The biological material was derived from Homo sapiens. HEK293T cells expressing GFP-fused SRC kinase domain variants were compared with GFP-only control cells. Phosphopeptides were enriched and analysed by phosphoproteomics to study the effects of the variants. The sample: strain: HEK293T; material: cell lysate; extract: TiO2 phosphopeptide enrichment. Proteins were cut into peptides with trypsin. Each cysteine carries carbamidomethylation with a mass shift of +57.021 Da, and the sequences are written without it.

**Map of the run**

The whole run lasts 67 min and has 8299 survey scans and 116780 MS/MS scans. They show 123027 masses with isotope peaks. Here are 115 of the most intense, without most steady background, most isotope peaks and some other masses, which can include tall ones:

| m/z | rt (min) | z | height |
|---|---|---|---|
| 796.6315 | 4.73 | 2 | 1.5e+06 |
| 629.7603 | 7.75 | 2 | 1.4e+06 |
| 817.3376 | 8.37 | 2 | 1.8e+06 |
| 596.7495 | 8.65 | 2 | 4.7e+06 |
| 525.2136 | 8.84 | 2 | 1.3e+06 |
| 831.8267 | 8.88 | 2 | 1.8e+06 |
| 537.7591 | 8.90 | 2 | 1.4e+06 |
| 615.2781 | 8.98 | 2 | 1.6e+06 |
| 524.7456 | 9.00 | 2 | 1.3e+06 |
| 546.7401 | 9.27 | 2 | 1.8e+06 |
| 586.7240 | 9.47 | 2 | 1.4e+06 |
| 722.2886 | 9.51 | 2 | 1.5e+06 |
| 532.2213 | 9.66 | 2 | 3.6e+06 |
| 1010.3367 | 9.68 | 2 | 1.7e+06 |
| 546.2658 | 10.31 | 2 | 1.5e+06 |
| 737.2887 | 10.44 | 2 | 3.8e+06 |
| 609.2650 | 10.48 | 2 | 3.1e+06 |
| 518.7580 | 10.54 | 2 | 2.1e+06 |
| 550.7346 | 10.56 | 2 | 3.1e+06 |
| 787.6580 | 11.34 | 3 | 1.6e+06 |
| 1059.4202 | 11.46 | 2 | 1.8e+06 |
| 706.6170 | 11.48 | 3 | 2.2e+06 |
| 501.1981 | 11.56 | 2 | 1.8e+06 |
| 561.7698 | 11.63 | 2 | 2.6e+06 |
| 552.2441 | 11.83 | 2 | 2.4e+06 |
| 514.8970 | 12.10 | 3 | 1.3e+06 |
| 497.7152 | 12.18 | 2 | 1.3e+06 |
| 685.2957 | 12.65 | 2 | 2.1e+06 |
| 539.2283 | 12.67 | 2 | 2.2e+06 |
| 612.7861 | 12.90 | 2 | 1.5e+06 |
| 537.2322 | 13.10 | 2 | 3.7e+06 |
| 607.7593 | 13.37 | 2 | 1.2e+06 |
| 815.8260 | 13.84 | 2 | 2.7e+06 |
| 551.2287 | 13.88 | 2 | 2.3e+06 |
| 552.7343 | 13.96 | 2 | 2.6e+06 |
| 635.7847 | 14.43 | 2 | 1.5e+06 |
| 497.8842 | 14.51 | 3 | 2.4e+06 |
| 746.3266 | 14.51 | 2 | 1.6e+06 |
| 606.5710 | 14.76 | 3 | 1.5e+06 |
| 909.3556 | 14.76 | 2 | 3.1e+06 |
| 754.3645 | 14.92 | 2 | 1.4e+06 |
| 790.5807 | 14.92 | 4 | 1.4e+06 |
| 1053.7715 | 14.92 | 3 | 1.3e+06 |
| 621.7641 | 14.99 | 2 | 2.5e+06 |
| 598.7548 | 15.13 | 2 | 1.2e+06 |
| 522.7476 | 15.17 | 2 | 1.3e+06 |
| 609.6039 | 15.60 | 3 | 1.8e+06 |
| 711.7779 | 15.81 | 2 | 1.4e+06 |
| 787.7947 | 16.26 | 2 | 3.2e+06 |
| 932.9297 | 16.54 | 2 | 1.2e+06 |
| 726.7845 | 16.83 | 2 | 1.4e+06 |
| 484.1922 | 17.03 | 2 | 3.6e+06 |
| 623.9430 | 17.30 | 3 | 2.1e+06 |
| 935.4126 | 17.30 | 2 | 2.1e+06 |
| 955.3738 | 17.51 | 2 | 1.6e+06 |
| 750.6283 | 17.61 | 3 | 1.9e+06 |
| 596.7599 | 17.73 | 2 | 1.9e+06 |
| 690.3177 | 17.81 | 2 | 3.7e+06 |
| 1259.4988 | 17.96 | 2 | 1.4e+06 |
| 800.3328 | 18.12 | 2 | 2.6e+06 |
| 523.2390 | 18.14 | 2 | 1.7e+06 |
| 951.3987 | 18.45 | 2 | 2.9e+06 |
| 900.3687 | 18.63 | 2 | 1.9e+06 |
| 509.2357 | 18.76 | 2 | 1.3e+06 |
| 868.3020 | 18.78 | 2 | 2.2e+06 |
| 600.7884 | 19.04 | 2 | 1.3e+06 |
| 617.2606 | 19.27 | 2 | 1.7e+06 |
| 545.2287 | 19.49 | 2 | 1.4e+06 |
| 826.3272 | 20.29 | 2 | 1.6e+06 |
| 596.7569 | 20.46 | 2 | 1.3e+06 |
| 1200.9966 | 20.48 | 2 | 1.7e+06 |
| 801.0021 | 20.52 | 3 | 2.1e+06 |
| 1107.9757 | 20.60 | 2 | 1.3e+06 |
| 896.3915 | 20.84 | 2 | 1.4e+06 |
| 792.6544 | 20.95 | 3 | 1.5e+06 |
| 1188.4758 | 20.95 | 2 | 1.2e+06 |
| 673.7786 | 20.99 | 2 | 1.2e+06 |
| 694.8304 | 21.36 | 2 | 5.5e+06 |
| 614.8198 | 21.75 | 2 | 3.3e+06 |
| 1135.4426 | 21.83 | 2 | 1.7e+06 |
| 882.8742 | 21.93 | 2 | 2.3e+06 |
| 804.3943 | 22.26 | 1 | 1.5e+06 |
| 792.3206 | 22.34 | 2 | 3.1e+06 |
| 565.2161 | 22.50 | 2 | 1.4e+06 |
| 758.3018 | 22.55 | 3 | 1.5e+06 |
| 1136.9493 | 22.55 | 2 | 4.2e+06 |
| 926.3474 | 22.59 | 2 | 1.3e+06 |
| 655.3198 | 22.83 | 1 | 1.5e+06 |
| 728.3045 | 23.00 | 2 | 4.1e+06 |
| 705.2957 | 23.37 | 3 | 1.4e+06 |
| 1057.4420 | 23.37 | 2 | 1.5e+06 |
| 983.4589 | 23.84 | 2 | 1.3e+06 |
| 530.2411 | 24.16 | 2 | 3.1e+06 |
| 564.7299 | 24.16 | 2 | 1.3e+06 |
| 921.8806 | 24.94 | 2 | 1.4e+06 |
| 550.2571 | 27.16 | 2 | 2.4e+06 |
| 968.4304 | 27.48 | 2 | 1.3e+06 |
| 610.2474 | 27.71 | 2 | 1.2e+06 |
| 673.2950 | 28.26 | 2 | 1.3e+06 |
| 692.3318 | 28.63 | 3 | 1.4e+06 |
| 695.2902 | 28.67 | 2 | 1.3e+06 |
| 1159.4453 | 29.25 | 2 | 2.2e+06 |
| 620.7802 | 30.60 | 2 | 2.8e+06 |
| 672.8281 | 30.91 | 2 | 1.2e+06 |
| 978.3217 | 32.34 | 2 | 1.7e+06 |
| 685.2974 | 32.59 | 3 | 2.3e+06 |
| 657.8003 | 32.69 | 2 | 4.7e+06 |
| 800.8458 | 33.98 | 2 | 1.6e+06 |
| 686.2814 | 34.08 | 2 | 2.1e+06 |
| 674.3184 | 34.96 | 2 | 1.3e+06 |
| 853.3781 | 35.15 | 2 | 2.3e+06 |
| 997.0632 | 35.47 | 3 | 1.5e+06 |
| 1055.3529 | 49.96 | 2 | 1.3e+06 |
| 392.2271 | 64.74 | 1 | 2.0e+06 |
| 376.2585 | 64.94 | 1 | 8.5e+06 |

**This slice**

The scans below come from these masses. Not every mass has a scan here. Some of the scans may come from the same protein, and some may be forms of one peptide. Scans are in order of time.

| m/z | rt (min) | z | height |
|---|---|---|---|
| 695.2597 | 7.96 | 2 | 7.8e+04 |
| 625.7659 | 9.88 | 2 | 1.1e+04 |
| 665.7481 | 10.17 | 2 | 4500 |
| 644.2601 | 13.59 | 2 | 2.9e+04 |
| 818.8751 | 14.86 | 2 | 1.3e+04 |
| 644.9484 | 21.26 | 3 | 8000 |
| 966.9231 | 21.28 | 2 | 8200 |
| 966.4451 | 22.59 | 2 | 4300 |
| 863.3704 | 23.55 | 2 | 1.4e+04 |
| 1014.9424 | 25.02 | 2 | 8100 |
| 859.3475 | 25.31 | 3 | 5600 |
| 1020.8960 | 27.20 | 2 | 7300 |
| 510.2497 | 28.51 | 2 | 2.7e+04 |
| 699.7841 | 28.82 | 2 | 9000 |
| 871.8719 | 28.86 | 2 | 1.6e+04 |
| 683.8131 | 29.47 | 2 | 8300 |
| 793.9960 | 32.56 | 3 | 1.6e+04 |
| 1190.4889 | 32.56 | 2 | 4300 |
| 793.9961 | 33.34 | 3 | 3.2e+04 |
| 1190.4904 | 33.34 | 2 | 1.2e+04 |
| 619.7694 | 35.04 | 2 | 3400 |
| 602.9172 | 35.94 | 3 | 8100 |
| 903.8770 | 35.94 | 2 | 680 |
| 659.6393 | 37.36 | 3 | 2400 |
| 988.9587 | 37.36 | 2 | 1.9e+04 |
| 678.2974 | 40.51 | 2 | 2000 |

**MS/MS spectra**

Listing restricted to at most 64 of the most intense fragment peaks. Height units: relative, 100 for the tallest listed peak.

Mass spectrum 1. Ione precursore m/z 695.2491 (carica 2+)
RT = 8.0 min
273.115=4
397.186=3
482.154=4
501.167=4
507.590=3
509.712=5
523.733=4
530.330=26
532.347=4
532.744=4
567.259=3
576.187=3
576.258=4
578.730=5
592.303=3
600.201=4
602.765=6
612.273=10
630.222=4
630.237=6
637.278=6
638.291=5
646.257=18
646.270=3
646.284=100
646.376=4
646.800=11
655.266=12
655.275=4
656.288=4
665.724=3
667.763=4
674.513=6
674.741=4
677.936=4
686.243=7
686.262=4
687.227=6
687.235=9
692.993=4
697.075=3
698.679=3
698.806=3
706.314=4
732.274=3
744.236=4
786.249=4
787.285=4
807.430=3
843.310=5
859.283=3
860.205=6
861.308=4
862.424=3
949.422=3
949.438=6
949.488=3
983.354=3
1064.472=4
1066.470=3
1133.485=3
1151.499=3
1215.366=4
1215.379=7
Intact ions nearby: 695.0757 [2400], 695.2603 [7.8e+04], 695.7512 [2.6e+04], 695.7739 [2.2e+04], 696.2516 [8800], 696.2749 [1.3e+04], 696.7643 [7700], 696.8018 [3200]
Top candidate: Y(+79.97)EREQY(+79.97)ADR
Chance of being right: 90%
Annotated peaks: 273.115 y2-NH3, 646.257 prec-H3PO4(2+), 686.243 prec-H2O(2+), 732.274 y5, 843.310 y6-H2O, 861.308 y6, 1215.379 b8

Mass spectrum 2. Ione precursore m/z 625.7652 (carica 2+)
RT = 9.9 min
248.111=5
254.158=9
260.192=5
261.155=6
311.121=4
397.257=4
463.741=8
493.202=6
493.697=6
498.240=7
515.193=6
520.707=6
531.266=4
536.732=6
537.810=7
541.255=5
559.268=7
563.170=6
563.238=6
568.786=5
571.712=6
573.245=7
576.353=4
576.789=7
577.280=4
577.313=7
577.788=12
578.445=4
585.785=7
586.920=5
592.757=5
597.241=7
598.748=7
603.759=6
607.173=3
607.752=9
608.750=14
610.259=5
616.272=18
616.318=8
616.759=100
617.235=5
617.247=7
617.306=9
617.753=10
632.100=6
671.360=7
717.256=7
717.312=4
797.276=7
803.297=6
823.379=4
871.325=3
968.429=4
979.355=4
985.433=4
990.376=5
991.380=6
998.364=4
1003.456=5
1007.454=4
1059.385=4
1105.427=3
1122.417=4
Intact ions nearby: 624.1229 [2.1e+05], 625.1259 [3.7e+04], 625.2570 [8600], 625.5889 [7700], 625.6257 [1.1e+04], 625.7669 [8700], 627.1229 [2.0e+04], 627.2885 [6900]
Top candidate: RPSSMY(+79.97)STGGK
Chance of being right: 85%
Annotated peaks: 254.158 b2, 261.155 y3, 515.193 b9-H2O(2+), 541.255 b5-H2O, 559.268 b5, 616.759 prec-H2O(2+), 617.247 prec-NH3(2+), 617.753 prec-NH3(2+) 13C, 871.325 b7-H2O, 979.355 y9-H2O, 990.376 b8, 991.380 b8 13C

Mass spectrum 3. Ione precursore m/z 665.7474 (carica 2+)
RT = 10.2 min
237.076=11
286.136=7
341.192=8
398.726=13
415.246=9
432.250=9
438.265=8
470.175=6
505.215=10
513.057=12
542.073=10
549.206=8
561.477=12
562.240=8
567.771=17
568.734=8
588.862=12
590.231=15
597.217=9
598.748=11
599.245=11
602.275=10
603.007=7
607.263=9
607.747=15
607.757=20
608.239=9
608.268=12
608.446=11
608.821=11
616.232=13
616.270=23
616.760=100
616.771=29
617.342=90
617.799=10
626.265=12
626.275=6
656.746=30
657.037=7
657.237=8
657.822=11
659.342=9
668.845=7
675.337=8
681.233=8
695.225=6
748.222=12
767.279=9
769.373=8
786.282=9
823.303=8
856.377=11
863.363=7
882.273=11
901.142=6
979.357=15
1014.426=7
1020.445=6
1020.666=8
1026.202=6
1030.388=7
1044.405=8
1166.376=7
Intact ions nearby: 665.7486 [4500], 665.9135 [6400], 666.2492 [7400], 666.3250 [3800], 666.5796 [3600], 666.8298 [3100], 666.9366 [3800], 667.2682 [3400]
Top candidate: RPSS(+79.97)MY(+79.97)STGGK
Chance of being right: 65%
Also possible: RPS(+79.97)SMY(+79.97)STGGK (10%); RPSSMY(+79.97)S(+79.97)TGGK (5%)
Annotated peaks (first sequence): 341.192 b3, 542.073 internal S(+79.97)MY(+79.97), 616.760 prec-H3PO4(2+), 656.746 prec-H2O(2+), 657.237 prec-NH3(2+), 823.303 y7, 882.273 b6, 979.357 y9-H3PO4, 1166.376 b10-H2O

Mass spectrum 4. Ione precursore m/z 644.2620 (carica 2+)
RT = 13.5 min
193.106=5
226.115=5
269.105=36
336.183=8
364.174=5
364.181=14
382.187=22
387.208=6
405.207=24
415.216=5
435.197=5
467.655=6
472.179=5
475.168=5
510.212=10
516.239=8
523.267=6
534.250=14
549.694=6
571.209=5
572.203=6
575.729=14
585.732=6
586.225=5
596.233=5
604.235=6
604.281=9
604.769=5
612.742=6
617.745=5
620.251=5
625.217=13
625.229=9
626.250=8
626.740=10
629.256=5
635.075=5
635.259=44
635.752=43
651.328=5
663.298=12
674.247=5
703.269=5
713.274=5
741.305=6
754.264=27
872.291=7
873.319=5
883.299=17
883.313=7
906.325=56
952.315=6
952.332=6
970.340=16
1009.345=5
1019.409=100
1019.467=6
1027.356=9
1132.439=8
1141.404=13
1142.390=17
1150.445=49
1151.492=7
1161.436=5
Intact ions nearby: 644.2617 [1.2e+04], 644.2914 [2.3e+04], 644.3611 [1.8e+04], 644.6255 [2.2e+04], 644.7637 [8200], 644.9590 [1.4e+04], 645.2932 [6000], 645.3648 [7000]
Top candidate: HMIY(+79.97)EESGNK
Chance of being right: 99%
Annotated peaks: 269.105 b2, 364.181 b3-H2O, 382.187 b3, 405.207 y4, 510.212 y8(2+), 516.239 y5-H2O, 534.250 y5, 571.209 b9(2+), 575.729 y9(2+), 625.217 b4, 635.259 prec-H2O(2+), 635.752 prec-NH3(2+), 663.298 y6, 754.264 b5, 883.299 b6, 906.325 y7, 952.332 b7-H2O, 970.340 b7, 1009.345 b8-H2O, 1019.409 y8, 1027.356 b8, 1132.439 y9-H2O, 1141.404 b9, 1150.445 y9

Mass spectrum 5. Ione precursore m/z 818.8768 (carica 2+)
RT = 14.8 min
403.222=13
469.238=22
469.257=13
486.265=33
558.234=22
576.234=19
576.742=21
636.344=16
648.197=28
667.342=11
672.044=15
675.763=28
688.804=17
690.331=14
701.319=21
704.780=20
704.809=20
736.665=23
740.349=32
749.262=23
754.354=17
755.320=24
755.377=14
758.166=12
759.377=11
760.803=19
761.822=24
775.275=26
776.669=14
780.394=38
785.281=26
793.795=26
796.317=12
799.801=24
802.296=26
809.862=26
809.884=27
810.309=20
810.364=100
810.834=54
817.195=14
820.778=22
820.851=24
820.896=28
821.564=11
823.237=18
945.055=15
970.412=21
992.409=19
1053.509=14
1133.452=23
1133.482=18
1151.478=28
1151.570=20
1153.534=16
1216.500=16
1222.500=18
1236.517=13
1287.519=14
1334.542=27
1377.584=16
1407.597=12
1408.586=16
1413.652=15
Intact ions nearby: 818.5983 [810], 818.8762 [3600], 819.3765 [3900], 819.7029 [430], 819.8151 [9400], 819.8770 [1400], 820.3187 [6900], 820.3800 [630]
Top candidate: KTGQAPGY(+79.97)SYTAANK
Chance of being right: 85%
Also possible: KTGQAPGYS(+79.97)YTAANK (10%)
Annotated peaks (first sequence): 403.222 y4, 469.238 b5-NH3, 486.265 b5, 558.234 b10-H2O(2+), 576.234 y10(2+), 667.342 y6, 688.804 b13(2+), 809.862 prec-H2O(2+), 810.364 prec-NH3(2+), 970.412 b9, 1133.452 b10, 1151.478 y10, 1216.500 b11-H2O, 1222.500 y11, 1287.519 b12-H2O, 1407.597 y13

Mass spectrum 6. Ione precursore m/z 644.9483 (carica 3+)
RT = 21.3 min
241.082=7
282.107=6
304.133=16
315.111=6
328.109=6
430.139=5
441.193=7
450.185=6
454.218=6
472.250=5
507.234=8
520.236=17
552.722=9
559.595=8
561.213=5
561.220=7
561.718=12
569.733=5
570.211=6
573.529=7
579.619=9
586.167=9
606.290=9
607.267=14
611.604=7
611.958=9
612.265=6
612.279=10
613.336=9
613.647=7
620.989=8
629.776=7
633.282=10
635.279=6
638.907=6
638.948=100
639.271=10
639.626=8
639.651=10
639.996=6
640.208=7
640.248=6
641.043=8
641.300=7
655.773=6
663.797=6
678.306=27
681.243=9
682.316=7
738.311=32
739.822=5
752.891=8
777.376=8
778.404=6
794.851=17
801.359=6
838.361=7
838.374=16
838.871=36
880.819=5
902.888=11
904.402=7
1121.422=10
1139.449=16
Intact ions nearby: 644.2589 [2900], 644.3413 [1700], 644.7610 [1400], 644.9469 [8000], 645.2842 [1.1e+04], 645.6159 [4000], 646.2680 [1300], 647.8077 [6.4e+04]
Top candidate: QESLDRPSY(+79.97)VASEESR
Chance of being right: 98%
Annotated peaks: 241.082 b2-NH3, 304.133 y5(2+), 328.109 b3-NH3, 430.139 internal SY(+79.97)V, 441.193 b4-NH3, 472.250 internal SLDR, 520.236 y4, 569.733 b9-H2O(2+), 607.267 y5, 638.948 prec-H2O(3+), 639.271 prec-NH3(3+), 663.797 b11(2+), 678.306 y6, 738.311 y12(2+), 777.376 y7, 794.851 y13(2+), 838.374 y14(2+), 902.888 y15(2+), 1139.449 b9-NH3

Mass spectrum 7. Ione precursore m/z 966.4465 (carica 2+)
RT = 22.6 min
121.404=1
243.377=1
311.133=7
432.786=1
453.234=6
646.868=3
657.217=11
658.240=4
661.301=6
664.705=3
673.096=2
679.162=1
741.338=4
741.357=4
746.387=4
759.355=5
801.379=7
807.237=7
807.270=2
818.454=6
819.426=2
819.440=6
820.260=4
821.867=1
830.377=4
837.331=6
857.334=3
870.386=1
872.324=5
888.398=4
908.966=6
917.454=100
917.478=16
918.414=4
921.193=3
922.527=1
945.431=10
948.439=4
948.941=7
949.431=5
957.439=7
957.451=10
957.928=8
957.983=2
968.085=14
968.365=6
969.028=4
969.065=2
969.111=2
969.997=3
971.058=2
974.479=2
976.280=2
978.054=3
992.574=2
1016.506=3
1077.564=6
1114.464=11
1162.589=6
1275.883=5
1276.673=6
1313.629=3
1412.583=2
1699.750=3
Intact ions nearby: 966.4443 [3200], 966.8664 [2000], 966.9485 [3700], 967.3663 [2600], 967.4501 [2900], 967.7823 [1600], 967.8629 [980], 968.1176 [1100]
Top candidate: T(+79.97)TASSELSEKPAESVTSK
Chance of being right: 65%
Also possible: TTAS(+79.97)SELSEKPAESVTSK (10%); TT(+79.97)ASSELSEKPAESVTSK (10%)
Annotated peaks (first sequence): 657.217 b6, 746.387 y14(2+), 759.355 b8-H3PO4, 857.334 b8, 888.398 b9-H3PO4, 917.454 prec-H3PO4(2+), 957.439 prec-H2O(2+), 957.928 prec-NH3(2+), 968.365 b9-H2O, 1016.506 b10-H3PO4, 1114.464 b10, 1162.589 y11, 1313.629 b13-H3PO4

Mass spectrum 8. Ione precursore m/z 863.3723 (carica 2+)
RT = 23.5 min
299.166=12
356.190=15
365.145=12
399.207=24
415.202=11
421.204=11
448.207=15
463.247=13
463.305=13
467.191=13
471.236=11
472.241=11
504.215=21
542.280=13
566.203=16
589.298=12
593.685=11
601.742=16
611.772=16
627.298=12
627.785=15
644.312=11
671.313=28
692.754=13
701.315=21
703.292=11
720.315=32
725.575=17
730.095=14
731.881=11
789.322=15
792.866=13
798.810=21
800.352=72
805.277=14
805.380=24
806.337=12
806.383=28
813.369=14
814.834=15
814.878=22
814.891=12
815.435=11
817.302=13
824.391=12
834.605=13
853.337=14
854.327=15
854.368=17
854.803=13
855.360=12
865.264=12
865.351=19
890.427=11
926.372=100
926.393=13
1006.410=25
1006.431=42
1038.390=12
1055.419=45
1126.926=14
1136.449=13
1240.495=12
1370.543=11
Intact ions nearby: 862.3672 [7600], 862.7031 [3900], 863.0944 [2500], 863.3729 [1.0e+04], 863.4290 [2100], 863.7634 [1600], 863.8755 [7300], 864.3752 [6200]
Top candidate: AAAAAWEEPSS(+79.97)GNGTAR
Chance of being right: 50%
Also possible: AAAAAWEEPSSGNGT(+79.97)AR (30%); AAAAAWEEPS(+79.97)SGNGTAR (10%)
Annotated peaks (first sequence): 356.190 b5, 542.280 b6, 644.312 y7-H3PO4, 671.313 b7, 800.352 b8, 854.368 prec-H2O(2+), 926.372 y9, 1038.390 y10-NH3, 1055.419 y10, 1370.543 y12

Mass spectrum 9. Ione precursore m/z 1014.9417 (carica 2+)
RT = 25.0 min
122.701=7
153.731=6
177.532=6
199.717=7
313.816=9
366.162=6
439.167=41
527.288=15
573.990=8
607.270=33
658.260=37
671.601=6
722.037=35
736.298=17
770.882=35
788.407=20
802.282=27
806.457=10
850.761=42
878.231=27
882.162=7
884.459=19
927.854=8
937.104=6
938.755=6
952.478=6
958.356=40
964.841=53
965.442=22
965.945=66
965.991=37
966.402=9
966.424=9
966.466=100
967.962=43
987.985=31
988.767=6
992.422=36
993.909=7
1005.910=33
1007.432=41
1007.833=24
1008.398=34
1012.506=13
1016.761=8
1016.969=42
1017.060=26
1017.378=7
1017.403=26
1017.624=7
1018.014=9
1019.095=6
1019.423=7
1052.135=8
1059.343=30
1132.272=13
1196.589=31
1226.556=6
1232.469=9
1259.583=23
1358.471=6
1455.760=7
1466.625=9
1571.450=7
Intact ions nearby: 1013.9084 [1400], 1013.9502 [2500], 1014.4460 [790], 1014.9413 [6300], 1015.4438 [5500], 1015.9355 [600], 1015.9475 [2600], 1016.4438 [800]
Top candidate: LRPISDDSES(+79.97)IEESDTR
Chance of being right: 45%
Also possible: LRPISDDS(+79.97)ESIEESDTR (35%); LRPIS(+79.97)DDSESIEESDTR (5%)
Annotated peaks (first sequence): 607.270 y5, 736.298 y6, 884.459 b8, 965.945 prec-H3PO4(2+), 1232.469 y10

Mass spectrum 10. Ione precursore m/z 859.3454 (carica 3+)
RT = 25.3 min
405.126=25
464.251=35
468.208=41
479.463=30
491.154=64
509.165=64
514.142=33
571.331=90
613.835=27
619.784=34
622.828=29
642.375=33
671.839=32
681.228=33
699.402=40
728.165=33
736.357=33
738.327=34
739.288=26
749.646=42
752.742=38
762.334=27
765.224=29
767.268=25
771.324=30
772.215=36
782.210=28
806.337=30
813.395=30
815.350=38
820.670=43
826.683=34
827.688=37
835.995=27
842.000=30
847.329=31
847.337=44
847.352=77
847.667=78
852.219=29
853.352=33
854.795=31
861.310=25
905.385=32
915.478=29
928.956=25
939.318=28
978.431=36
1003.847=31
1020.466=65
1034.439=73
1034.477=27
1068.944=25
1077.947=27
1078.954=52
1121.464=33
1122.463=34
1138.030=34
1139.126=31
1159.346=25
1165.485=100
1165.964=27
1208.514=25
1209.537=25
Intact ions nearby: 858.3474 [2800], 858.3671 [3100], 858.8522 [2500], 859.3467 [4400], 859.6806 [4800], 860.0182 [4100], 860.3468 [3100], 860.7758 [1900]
Top candidate: CSSSSGGGSS(+79.97)GDEDGLELDGAPGGGKR
Chance of being right: 80%
Also possible: CSSSSGGGS(+79.97)SGDEDGLELDGAPGGGKR (10%)
Annotated peaks (first sequence): 464.251 y10(2+), 491.154 b5-H2O, 509.165 b5, 571.331 y6, 613.835 y13(2+), 642.375 y7, 699.402 y8, 767.268 b9, 826.683 prec-H3PO4(3+), 853.352 prec-H2O(3+), 905.385 y18(2+), 1034.439 y22(2+), 1068.944 y23-H2O(2+), 1077.947 y23(2+), 1121.464 y24(2+), 1208.514 y26(2+)

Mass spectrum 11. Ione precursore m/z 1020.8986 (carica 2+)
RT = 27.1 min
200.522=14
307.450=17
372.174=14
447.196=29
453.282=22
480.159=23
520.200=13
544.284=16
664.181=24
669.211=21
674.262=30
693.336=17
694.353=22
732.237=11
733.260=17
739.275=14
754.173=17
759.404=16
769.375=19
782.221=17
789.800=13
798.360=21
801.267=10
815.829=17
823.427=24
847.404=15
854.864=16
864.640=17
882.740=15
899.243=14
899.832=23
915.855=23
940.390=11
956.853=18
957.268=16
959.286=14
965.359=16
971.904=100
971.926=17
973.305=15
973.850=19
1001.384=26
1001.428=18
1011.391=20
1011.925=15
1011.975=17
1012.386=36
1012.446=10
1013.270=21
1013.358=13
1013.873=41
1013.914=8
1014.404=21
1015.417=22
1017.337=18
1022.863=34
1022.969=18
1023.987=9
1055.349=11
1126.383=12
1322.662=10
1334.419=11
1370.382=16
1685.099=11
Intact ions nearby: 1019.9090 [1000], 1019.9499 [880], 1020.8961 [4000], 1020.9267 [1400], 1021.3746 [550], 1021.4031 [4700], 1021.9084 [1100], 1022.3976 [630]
Top candidate: NKPLSDMELNS(+79.97)SSEDS(+79.97)K
Chance of being right: 40%
Also possible: NKPLSDMELNSSS(+79.97)EDS(+79.97)K (20%); NKPLSDMELNS(+79.97)SS(+79.97)EDSK (10%); NKPLSDMELNSS(+79.97)SEDS(+79.97)K (10%)
Annotated peaks (first sequence): 453.282 b4, 732.237 y6, 801.267 y7-H3PO4, 899.243 y7, 899.832 y15(2+), 971.904 prec-H3PO4(2+), 1012.386 prec-NH3(2+), 1013.270 y8, 1126.383 y9

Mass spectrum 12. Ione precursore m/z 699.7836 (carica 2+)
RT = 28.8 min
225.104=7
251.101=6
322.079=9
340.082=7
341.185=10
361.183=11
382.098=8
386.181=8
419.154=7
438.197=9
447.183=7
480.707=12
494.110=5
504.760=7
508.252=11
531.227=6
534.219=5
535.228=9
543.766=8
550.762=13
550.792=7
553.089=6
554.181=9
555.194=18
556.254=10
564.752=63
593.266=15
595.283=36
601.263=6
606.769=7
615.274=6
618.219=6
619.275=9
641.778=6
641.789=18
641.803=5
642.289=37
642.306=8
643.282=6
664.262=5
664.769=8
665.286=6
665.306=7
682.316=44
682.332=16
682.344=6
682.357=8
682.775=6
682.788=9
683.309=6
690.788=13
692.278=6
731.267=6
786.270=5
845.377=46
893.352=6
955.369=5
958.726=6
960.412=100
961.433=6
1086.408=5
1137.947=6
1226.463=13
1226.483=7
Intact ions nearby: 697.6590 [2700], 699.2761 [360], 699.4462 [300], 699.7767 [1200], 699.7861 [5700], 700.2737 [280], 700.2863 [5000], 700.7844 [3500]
Top candidate: ATS(+79.97)VDYSSFADR
Chance of being right: 98%
Annotated peaks: 251.101 internal YS, 322.079 b3-H2O, 341.185 b4-H3PO4, 361.183 y3, 382.098 internal S(+79.97)VD, 480.707 y8(2+), 508.252 y4, 554.181 b5, 564.752 y10-H3PO4(2+), 595.283 y5, 615.274 y11-H3PO4(2+), 619.275 b6-H3PO4, 664.262 y11(2+), 664.769 y11(2+) 13C, 665.286 y6-NH3, 682.316 y6, 786.270 b7-H2O, 845.377 y7, 960.412 y8, 1226.463 y10

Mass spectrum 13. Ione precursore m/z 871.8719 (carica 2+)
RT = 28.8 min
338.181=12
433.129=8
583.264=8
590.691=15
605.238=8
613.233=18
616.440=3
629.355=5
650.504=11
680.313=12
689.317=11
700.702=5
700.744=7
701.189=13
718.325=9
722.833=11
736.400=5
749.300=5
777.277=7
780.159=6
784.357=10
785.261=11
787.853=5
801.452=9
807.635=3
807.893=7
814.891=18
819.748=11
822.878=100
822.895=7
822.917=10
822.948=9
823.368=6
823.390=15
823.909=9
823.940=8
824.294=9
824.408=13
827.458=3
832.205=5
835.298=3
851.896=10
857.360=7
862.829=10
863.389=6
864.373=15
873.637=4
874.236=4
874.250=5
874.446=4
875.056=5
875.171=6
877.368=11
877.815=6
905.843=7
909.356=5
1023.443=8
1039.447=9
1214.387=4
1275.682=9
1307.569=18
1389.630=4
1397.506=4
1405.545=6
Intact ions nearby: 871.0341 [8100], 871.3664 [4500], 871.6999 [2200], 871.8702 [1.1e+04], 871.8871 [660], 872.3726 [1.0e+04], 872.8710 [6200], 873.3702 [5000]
Top candidate: IHSDCAANQQVT(+79.97)YR
Chance of being right: 45%
Also possible: IHSDCAANQQVTY(+79.97)R (10%)
Annotated peaks (first sequence): 338.181 b3, 613.233 b5, 822.878 prec-H3PO4(2+), 857.360 y6-NH3, 1307.569 b12-H3PO4, 1405.545 b12

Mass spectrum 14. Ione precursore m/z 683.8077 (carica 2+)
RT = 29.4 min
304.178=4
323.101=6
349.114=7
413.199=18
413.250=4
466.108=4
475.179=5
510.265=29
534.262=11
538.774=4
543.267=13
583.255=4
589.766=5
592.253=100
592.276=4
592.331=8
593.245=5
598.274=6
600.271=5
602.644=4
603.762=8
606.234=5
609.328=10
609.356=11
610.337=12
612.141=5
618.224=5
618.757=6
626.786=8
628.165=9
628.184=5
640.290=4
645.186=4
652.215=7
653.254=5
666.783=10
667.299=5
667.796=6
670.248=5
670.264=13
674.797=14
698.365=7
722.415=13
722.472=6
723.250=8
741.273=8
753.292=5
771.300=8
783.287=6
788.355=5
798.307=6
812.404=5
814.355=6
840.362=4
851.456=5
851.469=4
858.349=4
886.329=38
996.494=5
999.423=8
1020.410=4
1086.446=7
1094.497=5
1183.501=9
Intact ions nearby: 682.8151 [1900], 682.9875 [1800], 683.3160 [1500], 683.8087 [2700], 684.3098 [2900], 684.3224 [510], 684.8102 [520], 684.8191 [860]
Top candidate: NGTY(+79.97)ELVYTAR
Chance of being right: 98%
Annotated peaks: 510.265 y4, 589.766 y9-NH3(2+), 598.274 y9(2+), 609.328 y5, 626.786 y10(2+), 628.165 b5-NH3, 645.186 b5, 674.797 prec-H2O(2+), 722.415 y6, 851.456 y7, 1020.410 b8, 1094.497 y8

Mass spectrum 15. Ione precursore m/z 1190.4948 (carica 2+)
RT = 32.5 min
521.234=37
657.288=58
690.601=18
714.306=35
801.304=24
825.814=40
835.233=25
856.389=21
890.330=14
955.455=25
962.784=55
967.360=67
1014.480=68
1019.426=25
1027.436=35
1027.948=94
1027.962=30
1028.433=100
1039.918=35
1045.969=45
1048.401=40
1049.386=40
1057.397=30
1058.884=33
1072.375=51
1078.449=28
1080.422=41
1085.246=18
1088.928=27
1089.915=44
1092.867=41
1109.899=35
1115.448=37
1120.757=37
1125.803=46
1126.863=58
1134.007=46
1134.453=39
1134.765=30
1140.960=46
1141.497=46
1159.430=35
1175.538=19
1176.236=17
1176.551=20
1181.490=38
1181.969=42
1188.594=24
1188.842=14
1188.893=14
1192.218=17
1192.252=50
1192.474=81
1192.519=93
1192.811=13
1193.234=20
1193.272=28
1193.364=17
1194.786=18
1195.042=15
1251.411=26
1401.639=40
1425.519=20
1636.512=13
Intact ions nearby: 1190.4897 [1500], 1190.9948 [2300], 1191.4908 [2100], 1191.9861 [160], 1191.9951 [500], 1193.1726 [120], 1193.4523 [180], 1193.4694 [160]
Top candidate: GNLY(+79.97)SFGCPEYGQLGHNSDGK
Chance of being right: 75%
Also possible: GNLYS(+79.97)FGCPEYGQLGHNSDGK (15%)
Annotated peaks (first sequence): 657.288 y6, 714.306 y7, 801.304 b7-H2O, 955.455 y9, 1039.918 y18-NH3(2+), 1048.401 y18(2+), 1080.422 b19-NH3(2+), 1088.928 b19(2+), 1141.497 prec-H3PO4(2+), 1175.538 y11, 1176.551 y11 13C, 1181.490 prec-H2O(2+), 1181.969 prec-NH3(2+), 1401.639 y13, 1425.519 b12

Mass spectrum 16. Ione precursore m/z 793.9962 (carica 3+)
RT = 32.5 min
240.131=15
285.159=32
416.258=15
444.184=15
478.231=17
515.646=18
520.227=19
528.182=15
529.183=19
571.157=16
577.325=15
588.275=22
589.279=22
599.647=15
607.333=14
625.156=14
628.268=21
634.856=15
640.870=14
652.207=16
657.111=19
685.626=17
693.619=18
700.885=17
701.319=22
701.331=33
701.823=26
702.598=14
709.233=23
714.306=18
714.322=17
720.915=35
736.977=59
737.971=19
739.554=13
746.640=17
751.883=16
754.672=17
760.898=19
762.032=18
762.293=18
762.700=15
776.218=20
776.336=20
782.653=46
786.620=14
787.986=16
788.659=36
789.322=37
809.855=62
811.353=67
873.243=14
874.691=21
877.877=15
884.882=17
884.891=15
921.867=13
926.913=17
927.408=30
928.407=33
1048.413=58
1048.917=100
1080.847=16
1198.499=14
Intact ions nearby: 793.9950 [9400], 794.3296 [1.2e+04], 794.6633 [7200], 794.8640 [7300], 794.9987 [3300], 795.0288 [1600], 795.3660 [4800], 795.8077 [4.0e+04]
Top candidate: GNLY(+79.97)SFGCPEYGQLGHNSDGK
Chance of being right: 90%
Annotated peaks: 285.159 b3, 478.231 y9(2+), 520.227 y5, 528.182 b4, 588.275 y11(2+), 701.319 y13(2+), 701.823 y13(2+) 13C, 714.322 y7, 736.977 y19(3+), 762.293 b6, 787.986 prec-H2O(3+), 809.855 y15(2+), 921.867 b16-H2O(2+), 926.913 y17(2+), 927.408 y17(2+) 13C, 1048.413 y18(2+), 1048.917 y18(2+) 13C

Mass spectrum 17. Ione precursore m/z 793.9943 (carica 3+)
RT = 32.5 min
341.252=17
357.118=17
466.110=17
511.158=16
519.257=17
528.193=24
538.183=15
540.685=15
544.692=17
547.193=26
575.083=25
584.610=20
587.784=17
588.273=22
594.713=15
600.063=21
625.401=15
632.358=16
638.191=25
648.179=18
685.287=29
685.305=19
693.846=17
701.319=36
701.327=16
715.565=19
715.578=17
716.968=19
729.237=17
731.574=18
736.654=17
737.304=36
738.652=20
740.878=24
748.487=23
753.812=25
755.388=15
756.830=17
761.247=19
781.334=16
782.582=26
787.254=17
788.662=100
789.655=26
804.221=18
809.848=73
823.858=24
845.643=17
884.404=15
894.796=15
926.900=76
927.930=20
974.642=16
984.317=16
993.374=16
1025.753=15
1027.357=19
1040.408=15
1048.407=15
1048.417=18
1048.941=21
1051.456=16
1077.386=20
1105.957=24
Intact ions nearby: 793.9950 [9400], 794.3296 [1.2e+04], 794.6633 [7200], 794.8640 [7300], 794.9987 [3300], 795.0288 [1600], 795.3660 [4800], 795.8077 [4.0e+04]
Same precursor as scan 16 and at about the same time. Recurring here: that scan's b4, y11(2+), y13(2+), y15(2+), y17(2+) and y18(2+).
Top candidate: GNLY(+79.97)SFGCPEYGQLGHNSDGK
Chance of being right: 90%
Annotated peaks: 511.158 b4-NH3, 528.193 b4, 588.273 y11(2+), 701.327 y13(2+), 781.334 y14(2+), 809.848 y15(2+), 926.900 y17(2+), 1048.417 y18(2+)

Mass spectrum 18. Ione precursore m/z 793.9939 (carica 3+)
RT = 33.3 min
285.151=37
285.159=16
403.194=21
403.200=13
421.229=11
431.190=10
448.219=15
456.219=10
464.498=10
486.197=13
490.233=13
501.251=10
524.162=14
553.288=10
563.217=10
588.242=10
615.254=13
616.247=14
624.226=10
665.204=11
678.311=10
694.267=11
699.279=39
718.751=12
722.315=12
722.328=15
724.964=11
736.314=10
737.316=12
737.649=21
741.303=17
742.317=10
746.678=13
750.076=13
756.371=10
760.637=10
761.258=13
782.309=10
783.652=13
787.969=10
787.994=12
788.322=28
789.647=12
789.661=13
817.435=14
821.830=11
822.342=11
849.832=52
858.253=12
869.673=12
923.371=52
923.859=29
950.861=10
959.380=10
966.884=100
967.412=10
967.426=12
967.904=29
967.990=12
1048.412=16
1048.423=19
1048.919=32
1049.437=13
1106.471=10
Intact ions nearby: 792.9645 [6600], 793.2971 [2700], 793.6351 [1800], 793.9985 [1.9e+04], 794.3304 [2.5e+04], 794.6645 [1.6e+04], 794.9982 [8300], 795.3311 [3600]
Top candidate: GNLYSFGCPEY(+79.97)GQLGHNSDGK
Chance of being right: 85%
Annotated peaks: 285.159 b3, 431.190 b4-NH3, 448.219 b4, 699.279 y18(3+), 722.315 b7-NH3, 741.303 y13(2+), 787.994 prec-H2O(3+), 788.322 prec-NH3(3+), 849.832 y15(2+), 923.371 y16(2+), 966.884 y17(2+), 1048.412 y18(2+), 1048.919 y18(2+) 13C

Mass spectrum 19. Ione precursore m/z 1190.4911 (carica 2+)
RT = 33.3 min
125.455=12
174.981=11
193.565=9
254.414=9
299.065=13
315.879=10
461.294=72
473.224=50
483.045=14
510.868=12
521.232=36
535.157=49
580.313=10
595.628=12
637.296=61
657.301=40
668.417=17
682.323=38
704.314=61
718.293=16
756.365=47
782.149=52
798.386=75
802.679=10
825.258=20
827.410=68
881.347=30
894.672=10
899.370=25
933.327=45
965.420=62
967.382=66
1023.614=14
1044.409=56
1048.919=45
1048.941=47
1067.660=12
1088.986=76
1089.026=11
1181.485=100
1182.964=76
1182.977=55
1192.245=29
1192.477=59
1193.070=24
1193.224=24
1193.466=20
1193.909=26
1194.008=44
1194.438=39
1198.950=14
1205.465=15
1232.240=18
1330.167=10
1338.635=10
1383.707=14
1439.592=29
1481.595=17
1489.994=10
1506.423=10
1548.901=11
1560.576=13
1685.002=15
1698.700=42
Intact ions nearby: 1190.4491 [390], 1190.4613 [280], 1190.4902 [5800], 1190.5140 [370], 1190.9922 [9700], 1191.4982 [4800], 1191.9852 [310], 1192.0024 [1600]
Top candidate: GNLYSFGCPEY(+79.97)GQLGHNSDGK
Chance of being right: 60%
Annotated peaks: 657.301 y6, 682.323 b6, 827.410 y8, 881.347 b8-H2O, 899.370 b8, 1181.485 prec-H2O(2+), 1481.595 y13, 1698.700 y15

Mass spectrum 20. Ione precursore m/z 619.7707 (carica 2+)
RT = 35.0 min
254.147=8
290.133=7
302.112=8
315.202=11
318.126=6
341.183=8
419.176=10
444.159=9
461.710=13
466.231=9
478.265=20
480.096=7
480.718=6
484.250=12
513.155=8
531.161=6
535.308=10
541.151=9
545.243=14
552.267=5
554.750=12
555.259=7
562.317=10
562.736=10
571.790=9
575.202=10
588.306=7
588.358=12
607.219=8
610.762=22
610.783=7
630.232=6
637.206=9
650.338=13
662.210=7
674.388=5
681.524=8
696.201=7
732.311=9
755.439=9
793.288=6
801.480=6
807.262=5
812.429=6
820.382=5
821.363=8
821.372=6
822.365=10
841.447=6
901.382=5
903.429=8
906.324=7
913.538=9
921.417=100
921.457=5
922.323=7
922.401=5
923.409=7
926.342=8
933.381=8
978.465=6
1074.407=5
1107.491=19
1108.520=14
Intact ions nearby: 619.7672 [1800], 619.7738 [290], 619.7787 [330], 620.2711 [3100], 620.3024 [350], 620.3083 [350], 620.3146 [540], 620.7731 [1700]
Top candidate: MWTY(+79.97)VYPAK
Chance of being right: 98%
Annotated peaks: 290.133 a2, 315.202 y3, 318.126 b2, 419.176 b3, 478.265 y4, 513.155 internal WTY(+79.97)-H2O, 531.161 internal WTY(+79.97), 545.243 y8-H2O(2+), 607.219 internal TY(+79.97)VY, 610.762 prec-H2O(2+), 630.232 internal WTY(+79.97)V, 662.210 b4, 906.324 b6-H2O, 921.417 y7, 1074.407 b8-H2O, 1107.491 y8

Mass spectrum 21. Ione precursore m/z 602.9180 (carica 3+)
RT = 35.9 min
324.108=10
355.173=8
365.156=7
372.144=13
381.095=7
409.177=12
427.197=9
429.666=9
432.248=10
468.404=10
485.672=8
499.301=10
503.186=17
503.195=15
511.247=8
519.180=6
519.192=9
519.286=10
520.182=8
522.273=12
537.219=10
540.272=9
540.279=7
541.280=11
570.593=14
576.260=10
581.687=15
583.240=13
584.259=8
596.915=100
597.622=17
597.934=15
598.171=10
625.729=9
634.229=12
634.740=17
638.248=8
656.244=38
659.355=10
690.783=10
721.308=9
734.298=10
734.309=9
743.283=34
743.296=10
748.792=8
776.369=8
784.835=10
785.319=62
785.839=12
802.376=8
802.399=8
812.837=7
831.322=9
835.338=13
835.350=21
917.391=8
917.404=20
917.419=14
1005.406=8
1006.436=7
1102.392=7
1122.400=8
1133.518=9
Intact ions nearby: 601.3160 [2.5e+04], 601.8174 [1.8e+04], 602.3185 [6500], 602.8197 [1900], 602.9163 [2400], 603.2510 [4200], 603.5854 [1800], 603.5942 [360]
Top candidate: HTTSIFDDFSHY(+79.97)EK
Chance of being right: 99%
Annotated peaks: 372.144 y5(2+), 381.095 internal HY(+79.97), 409.177 b4-H2O, 427.197 b4, 503.186 y7(2+), 519.180 y3, 522.273 b5-H2O, 540.279 b5, 576.260 b10(2+), 596.915 prec-H2O(3+), 625.729 y9-NH3(2+), 634.229 y9(2+), 656.244 y4, 690.783 y10(2+), 734.298 y11(2+), 743.283 y5, 802.376 b7, 835.338 y13(2+), 917.404 b8, 1102.392 y8-H2O

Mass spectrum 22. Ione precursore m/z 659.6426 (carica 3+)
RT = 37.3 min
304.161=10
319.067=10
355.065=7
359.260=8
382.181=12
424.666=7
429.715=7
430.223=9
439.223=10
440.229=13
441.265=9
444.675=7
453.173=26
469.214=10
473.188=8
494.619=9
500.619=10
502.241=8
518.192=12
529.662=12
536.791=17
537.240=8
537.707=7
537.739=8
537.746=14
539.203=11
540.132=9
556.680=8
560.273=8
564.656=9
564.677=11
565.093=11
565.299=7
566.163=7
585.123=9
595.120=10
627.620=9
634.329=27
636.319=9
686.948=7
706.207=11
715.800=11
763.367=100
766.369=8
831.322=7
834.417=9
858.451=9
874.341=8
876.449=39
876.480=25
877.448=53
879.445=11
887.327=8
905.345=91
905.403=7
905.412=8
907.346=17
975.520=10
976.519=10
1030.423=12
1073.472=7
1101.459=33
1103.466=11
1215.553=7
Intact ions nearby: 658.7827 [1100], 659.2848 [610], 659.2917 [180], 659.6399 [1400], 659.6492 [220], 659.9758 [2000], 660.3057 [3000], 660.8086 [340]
Top candidate: AKFEEY(+79.97)GPVIECDIVK
Chance of being right: 90%
Annotated peaks: 359.260 y3, 382.181 y6(2+), 424.666 b6(2+), 430.223 y7-NH3(2+), 453.173 b7(2+), 518.192 internal IECD, 536.791 y9(2+), 565.299 y10(2+), 634.329 y5, 763.367 y6, 858.451 y7-H2O, 876.449 y7, 887.327 b7-H2O, 905.345 b7, 975.520 y8, 976.519 y8 13C, 1073.472 a9, 1101.459 b9

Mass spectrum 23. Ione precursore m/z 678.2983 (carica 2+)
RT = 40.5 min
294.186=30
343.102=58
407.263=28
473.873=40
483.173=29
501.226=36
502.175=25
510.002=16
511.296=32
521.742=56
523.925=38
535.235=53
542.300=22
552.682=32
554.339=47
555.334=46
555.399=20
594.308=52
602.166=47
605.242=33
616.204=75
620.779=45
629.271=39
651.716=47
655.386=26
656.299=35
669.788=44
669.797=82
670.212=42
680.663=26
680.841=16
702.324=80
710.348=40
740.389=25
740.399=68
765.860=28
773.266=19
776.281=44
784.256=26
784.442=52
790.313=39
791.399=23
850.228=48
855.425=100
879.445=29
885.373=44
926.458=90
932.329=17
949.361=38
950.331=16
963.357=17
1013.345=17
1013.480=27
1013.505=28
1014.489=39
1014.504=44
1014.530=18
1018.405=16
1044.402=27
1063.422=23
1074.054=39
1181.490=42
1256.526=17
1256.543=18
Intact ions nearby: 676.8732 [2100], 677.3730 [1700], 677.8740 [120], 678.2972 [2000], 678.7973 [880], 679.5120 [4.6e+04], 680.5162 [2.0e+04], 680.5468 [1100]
Top candidate: VY(+79.97)SADGEFLFK
Chance of being right: 99%
Annotated peaks: 294.186 y2, 343.102 b2, 407.263 y3, 483.173 b4-H2O, 554.339 y4, 616.204 b5, 669.788 prec-NH3(2+), 740.399 y6, 784.256 b7-H2O, 855.425 y7, 926.458 y8, 1013.505 y9, 1044.402 b9-H2O, 1256.526 y10

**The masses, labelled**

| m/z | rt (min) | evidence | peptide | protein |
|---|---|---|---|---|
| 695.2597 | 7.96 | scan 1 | Y(+79.97)EREQY(+79.97)ADR | RBM4 |
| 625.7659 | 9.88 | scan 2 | RPSSMY(+79.97)STGGK | TRIM3 |
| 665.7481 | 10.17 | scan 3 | RPSS(+79.97)MY(+79.97)STGGK (uncertain) | TRIM3, if the peptide is right |
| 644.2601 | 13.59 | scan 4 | HMIY(+79.97)EESGNK | MAP7D3 |
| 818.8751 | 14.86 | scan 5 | KTGQAPGY(+79.97)SYTAANK (site uncertain) | CYCS |
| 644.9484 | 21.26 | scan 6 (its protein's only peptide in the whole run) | QESLDRPSY(+79.97)VASEESR | ASB6 (rests on one peptide) |
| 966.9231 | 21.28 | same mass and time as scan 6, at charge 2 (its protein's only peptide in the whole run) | QESLDRPSY(+79.97)VASEESR | ASB6 (rests on one peptide) |
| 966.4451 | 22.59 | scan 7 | T(+79.97)TASSELSEKPAESVTSK (site uncertain) | CENPU |
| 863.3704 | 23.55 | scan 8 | AAAAAWEEPSS(+79.97)GNGTAR (site uncertain) | RCC2 |
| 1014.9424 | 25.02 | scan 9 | LRPISDDSES(+79.97)IEESDTR (site uncertain) | CENPU |
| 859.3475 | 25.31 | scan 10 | CSSSSGGGSS(+79.97)GDEDGLELDGAPGGGKR (site uncertain) | RCC2 |
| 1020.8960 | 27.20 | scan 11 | NKPLSDMELNS(+79.97)SSEDS(+79.97)K (only a guess) | ZNF609, if the peptide is right |
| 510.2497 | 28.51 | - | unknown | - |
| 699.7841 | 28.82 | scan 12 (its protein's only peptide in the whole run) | ATS(+79.97)VDYSSFADR | C2CD5 (rests on one peptide) |
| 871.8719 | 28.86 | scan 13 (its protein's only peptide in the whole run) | IHSDCAANQQVT(+79.97)YR (only a guess) | DSG1, if the peptide is right (rests on one peptide) |
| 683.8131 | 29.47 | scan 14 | NGTY(+79.97)ELVYTAR | TRIM3 |
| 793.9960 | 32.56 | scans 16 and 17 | GNLY(+79.97)SFGCPEYGQLGHNSDGK | RCC2 |
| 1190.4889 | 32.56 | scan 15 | GNLY(+79.97)SFGCPEYGQLGHNSDGK (site uncertain) | RCC2 |
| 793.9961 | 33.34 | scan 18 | GNLYSFGCPEY(+79.97)GQLGHNSDGK | RCC2 |
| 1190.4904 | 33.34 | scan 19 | GNLYSFGCPEY(+79.97)GQLGHNSDGK (uncertain) | RCC2, if the peptide is right |
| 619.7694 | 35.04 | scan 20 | MWTY(+79.97)VYPAK | ZNF609 |
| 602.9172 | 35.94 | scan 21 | HTTSIFDDFSHY(+79.97)EK | YTHDF2 |
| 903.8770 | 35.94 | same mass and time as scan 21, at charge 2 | HTTSIFDDFSHY(+79.97)EK | YTHDF2 |
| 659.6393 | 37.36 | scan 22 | AKFEEY(+79.97)GPVIECDIVK | RBM4 (or a close relative) |
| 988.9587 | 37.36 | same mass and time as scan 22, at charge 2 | AKFEEY(+79.97)GPVIECDIVK | RBM4 (or a close relative) |
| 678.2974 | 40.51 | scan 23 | VY(+79.97)SADGEFLFK | TRIM3 |

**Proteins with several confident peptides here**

- Scans 1 and 22: 2 peptides of RNA-binding protein 4 (RBM4, Q9BWF3). These scans cover residues 96-111 and 350-358 of its 364 residues. 1 of the peptides could also come from a close relative.
- Scans 2, 14 and 23: 3 peptides of Tripartite motif-containing protein 3 (TRIM3, O75382). These scans cover residues 383-393, 452-462 and 648-658 of its 744 residues. Scan 3 may belong here too.
- Scans 7 and 9: 2 peptides of Centromere protein U (CENPU, Q71F23). These scans cover residues 132-148 and 167-184 of its 418 residues.
- Scans 8, 10, 15, 16, 17 and 18: 3 peptides of Protein RCC2 (RCC2, Q9P258). These scans cover residues 6-22, 42-68 and 273-293 of its 522 residues. Scan 19 may belong here too.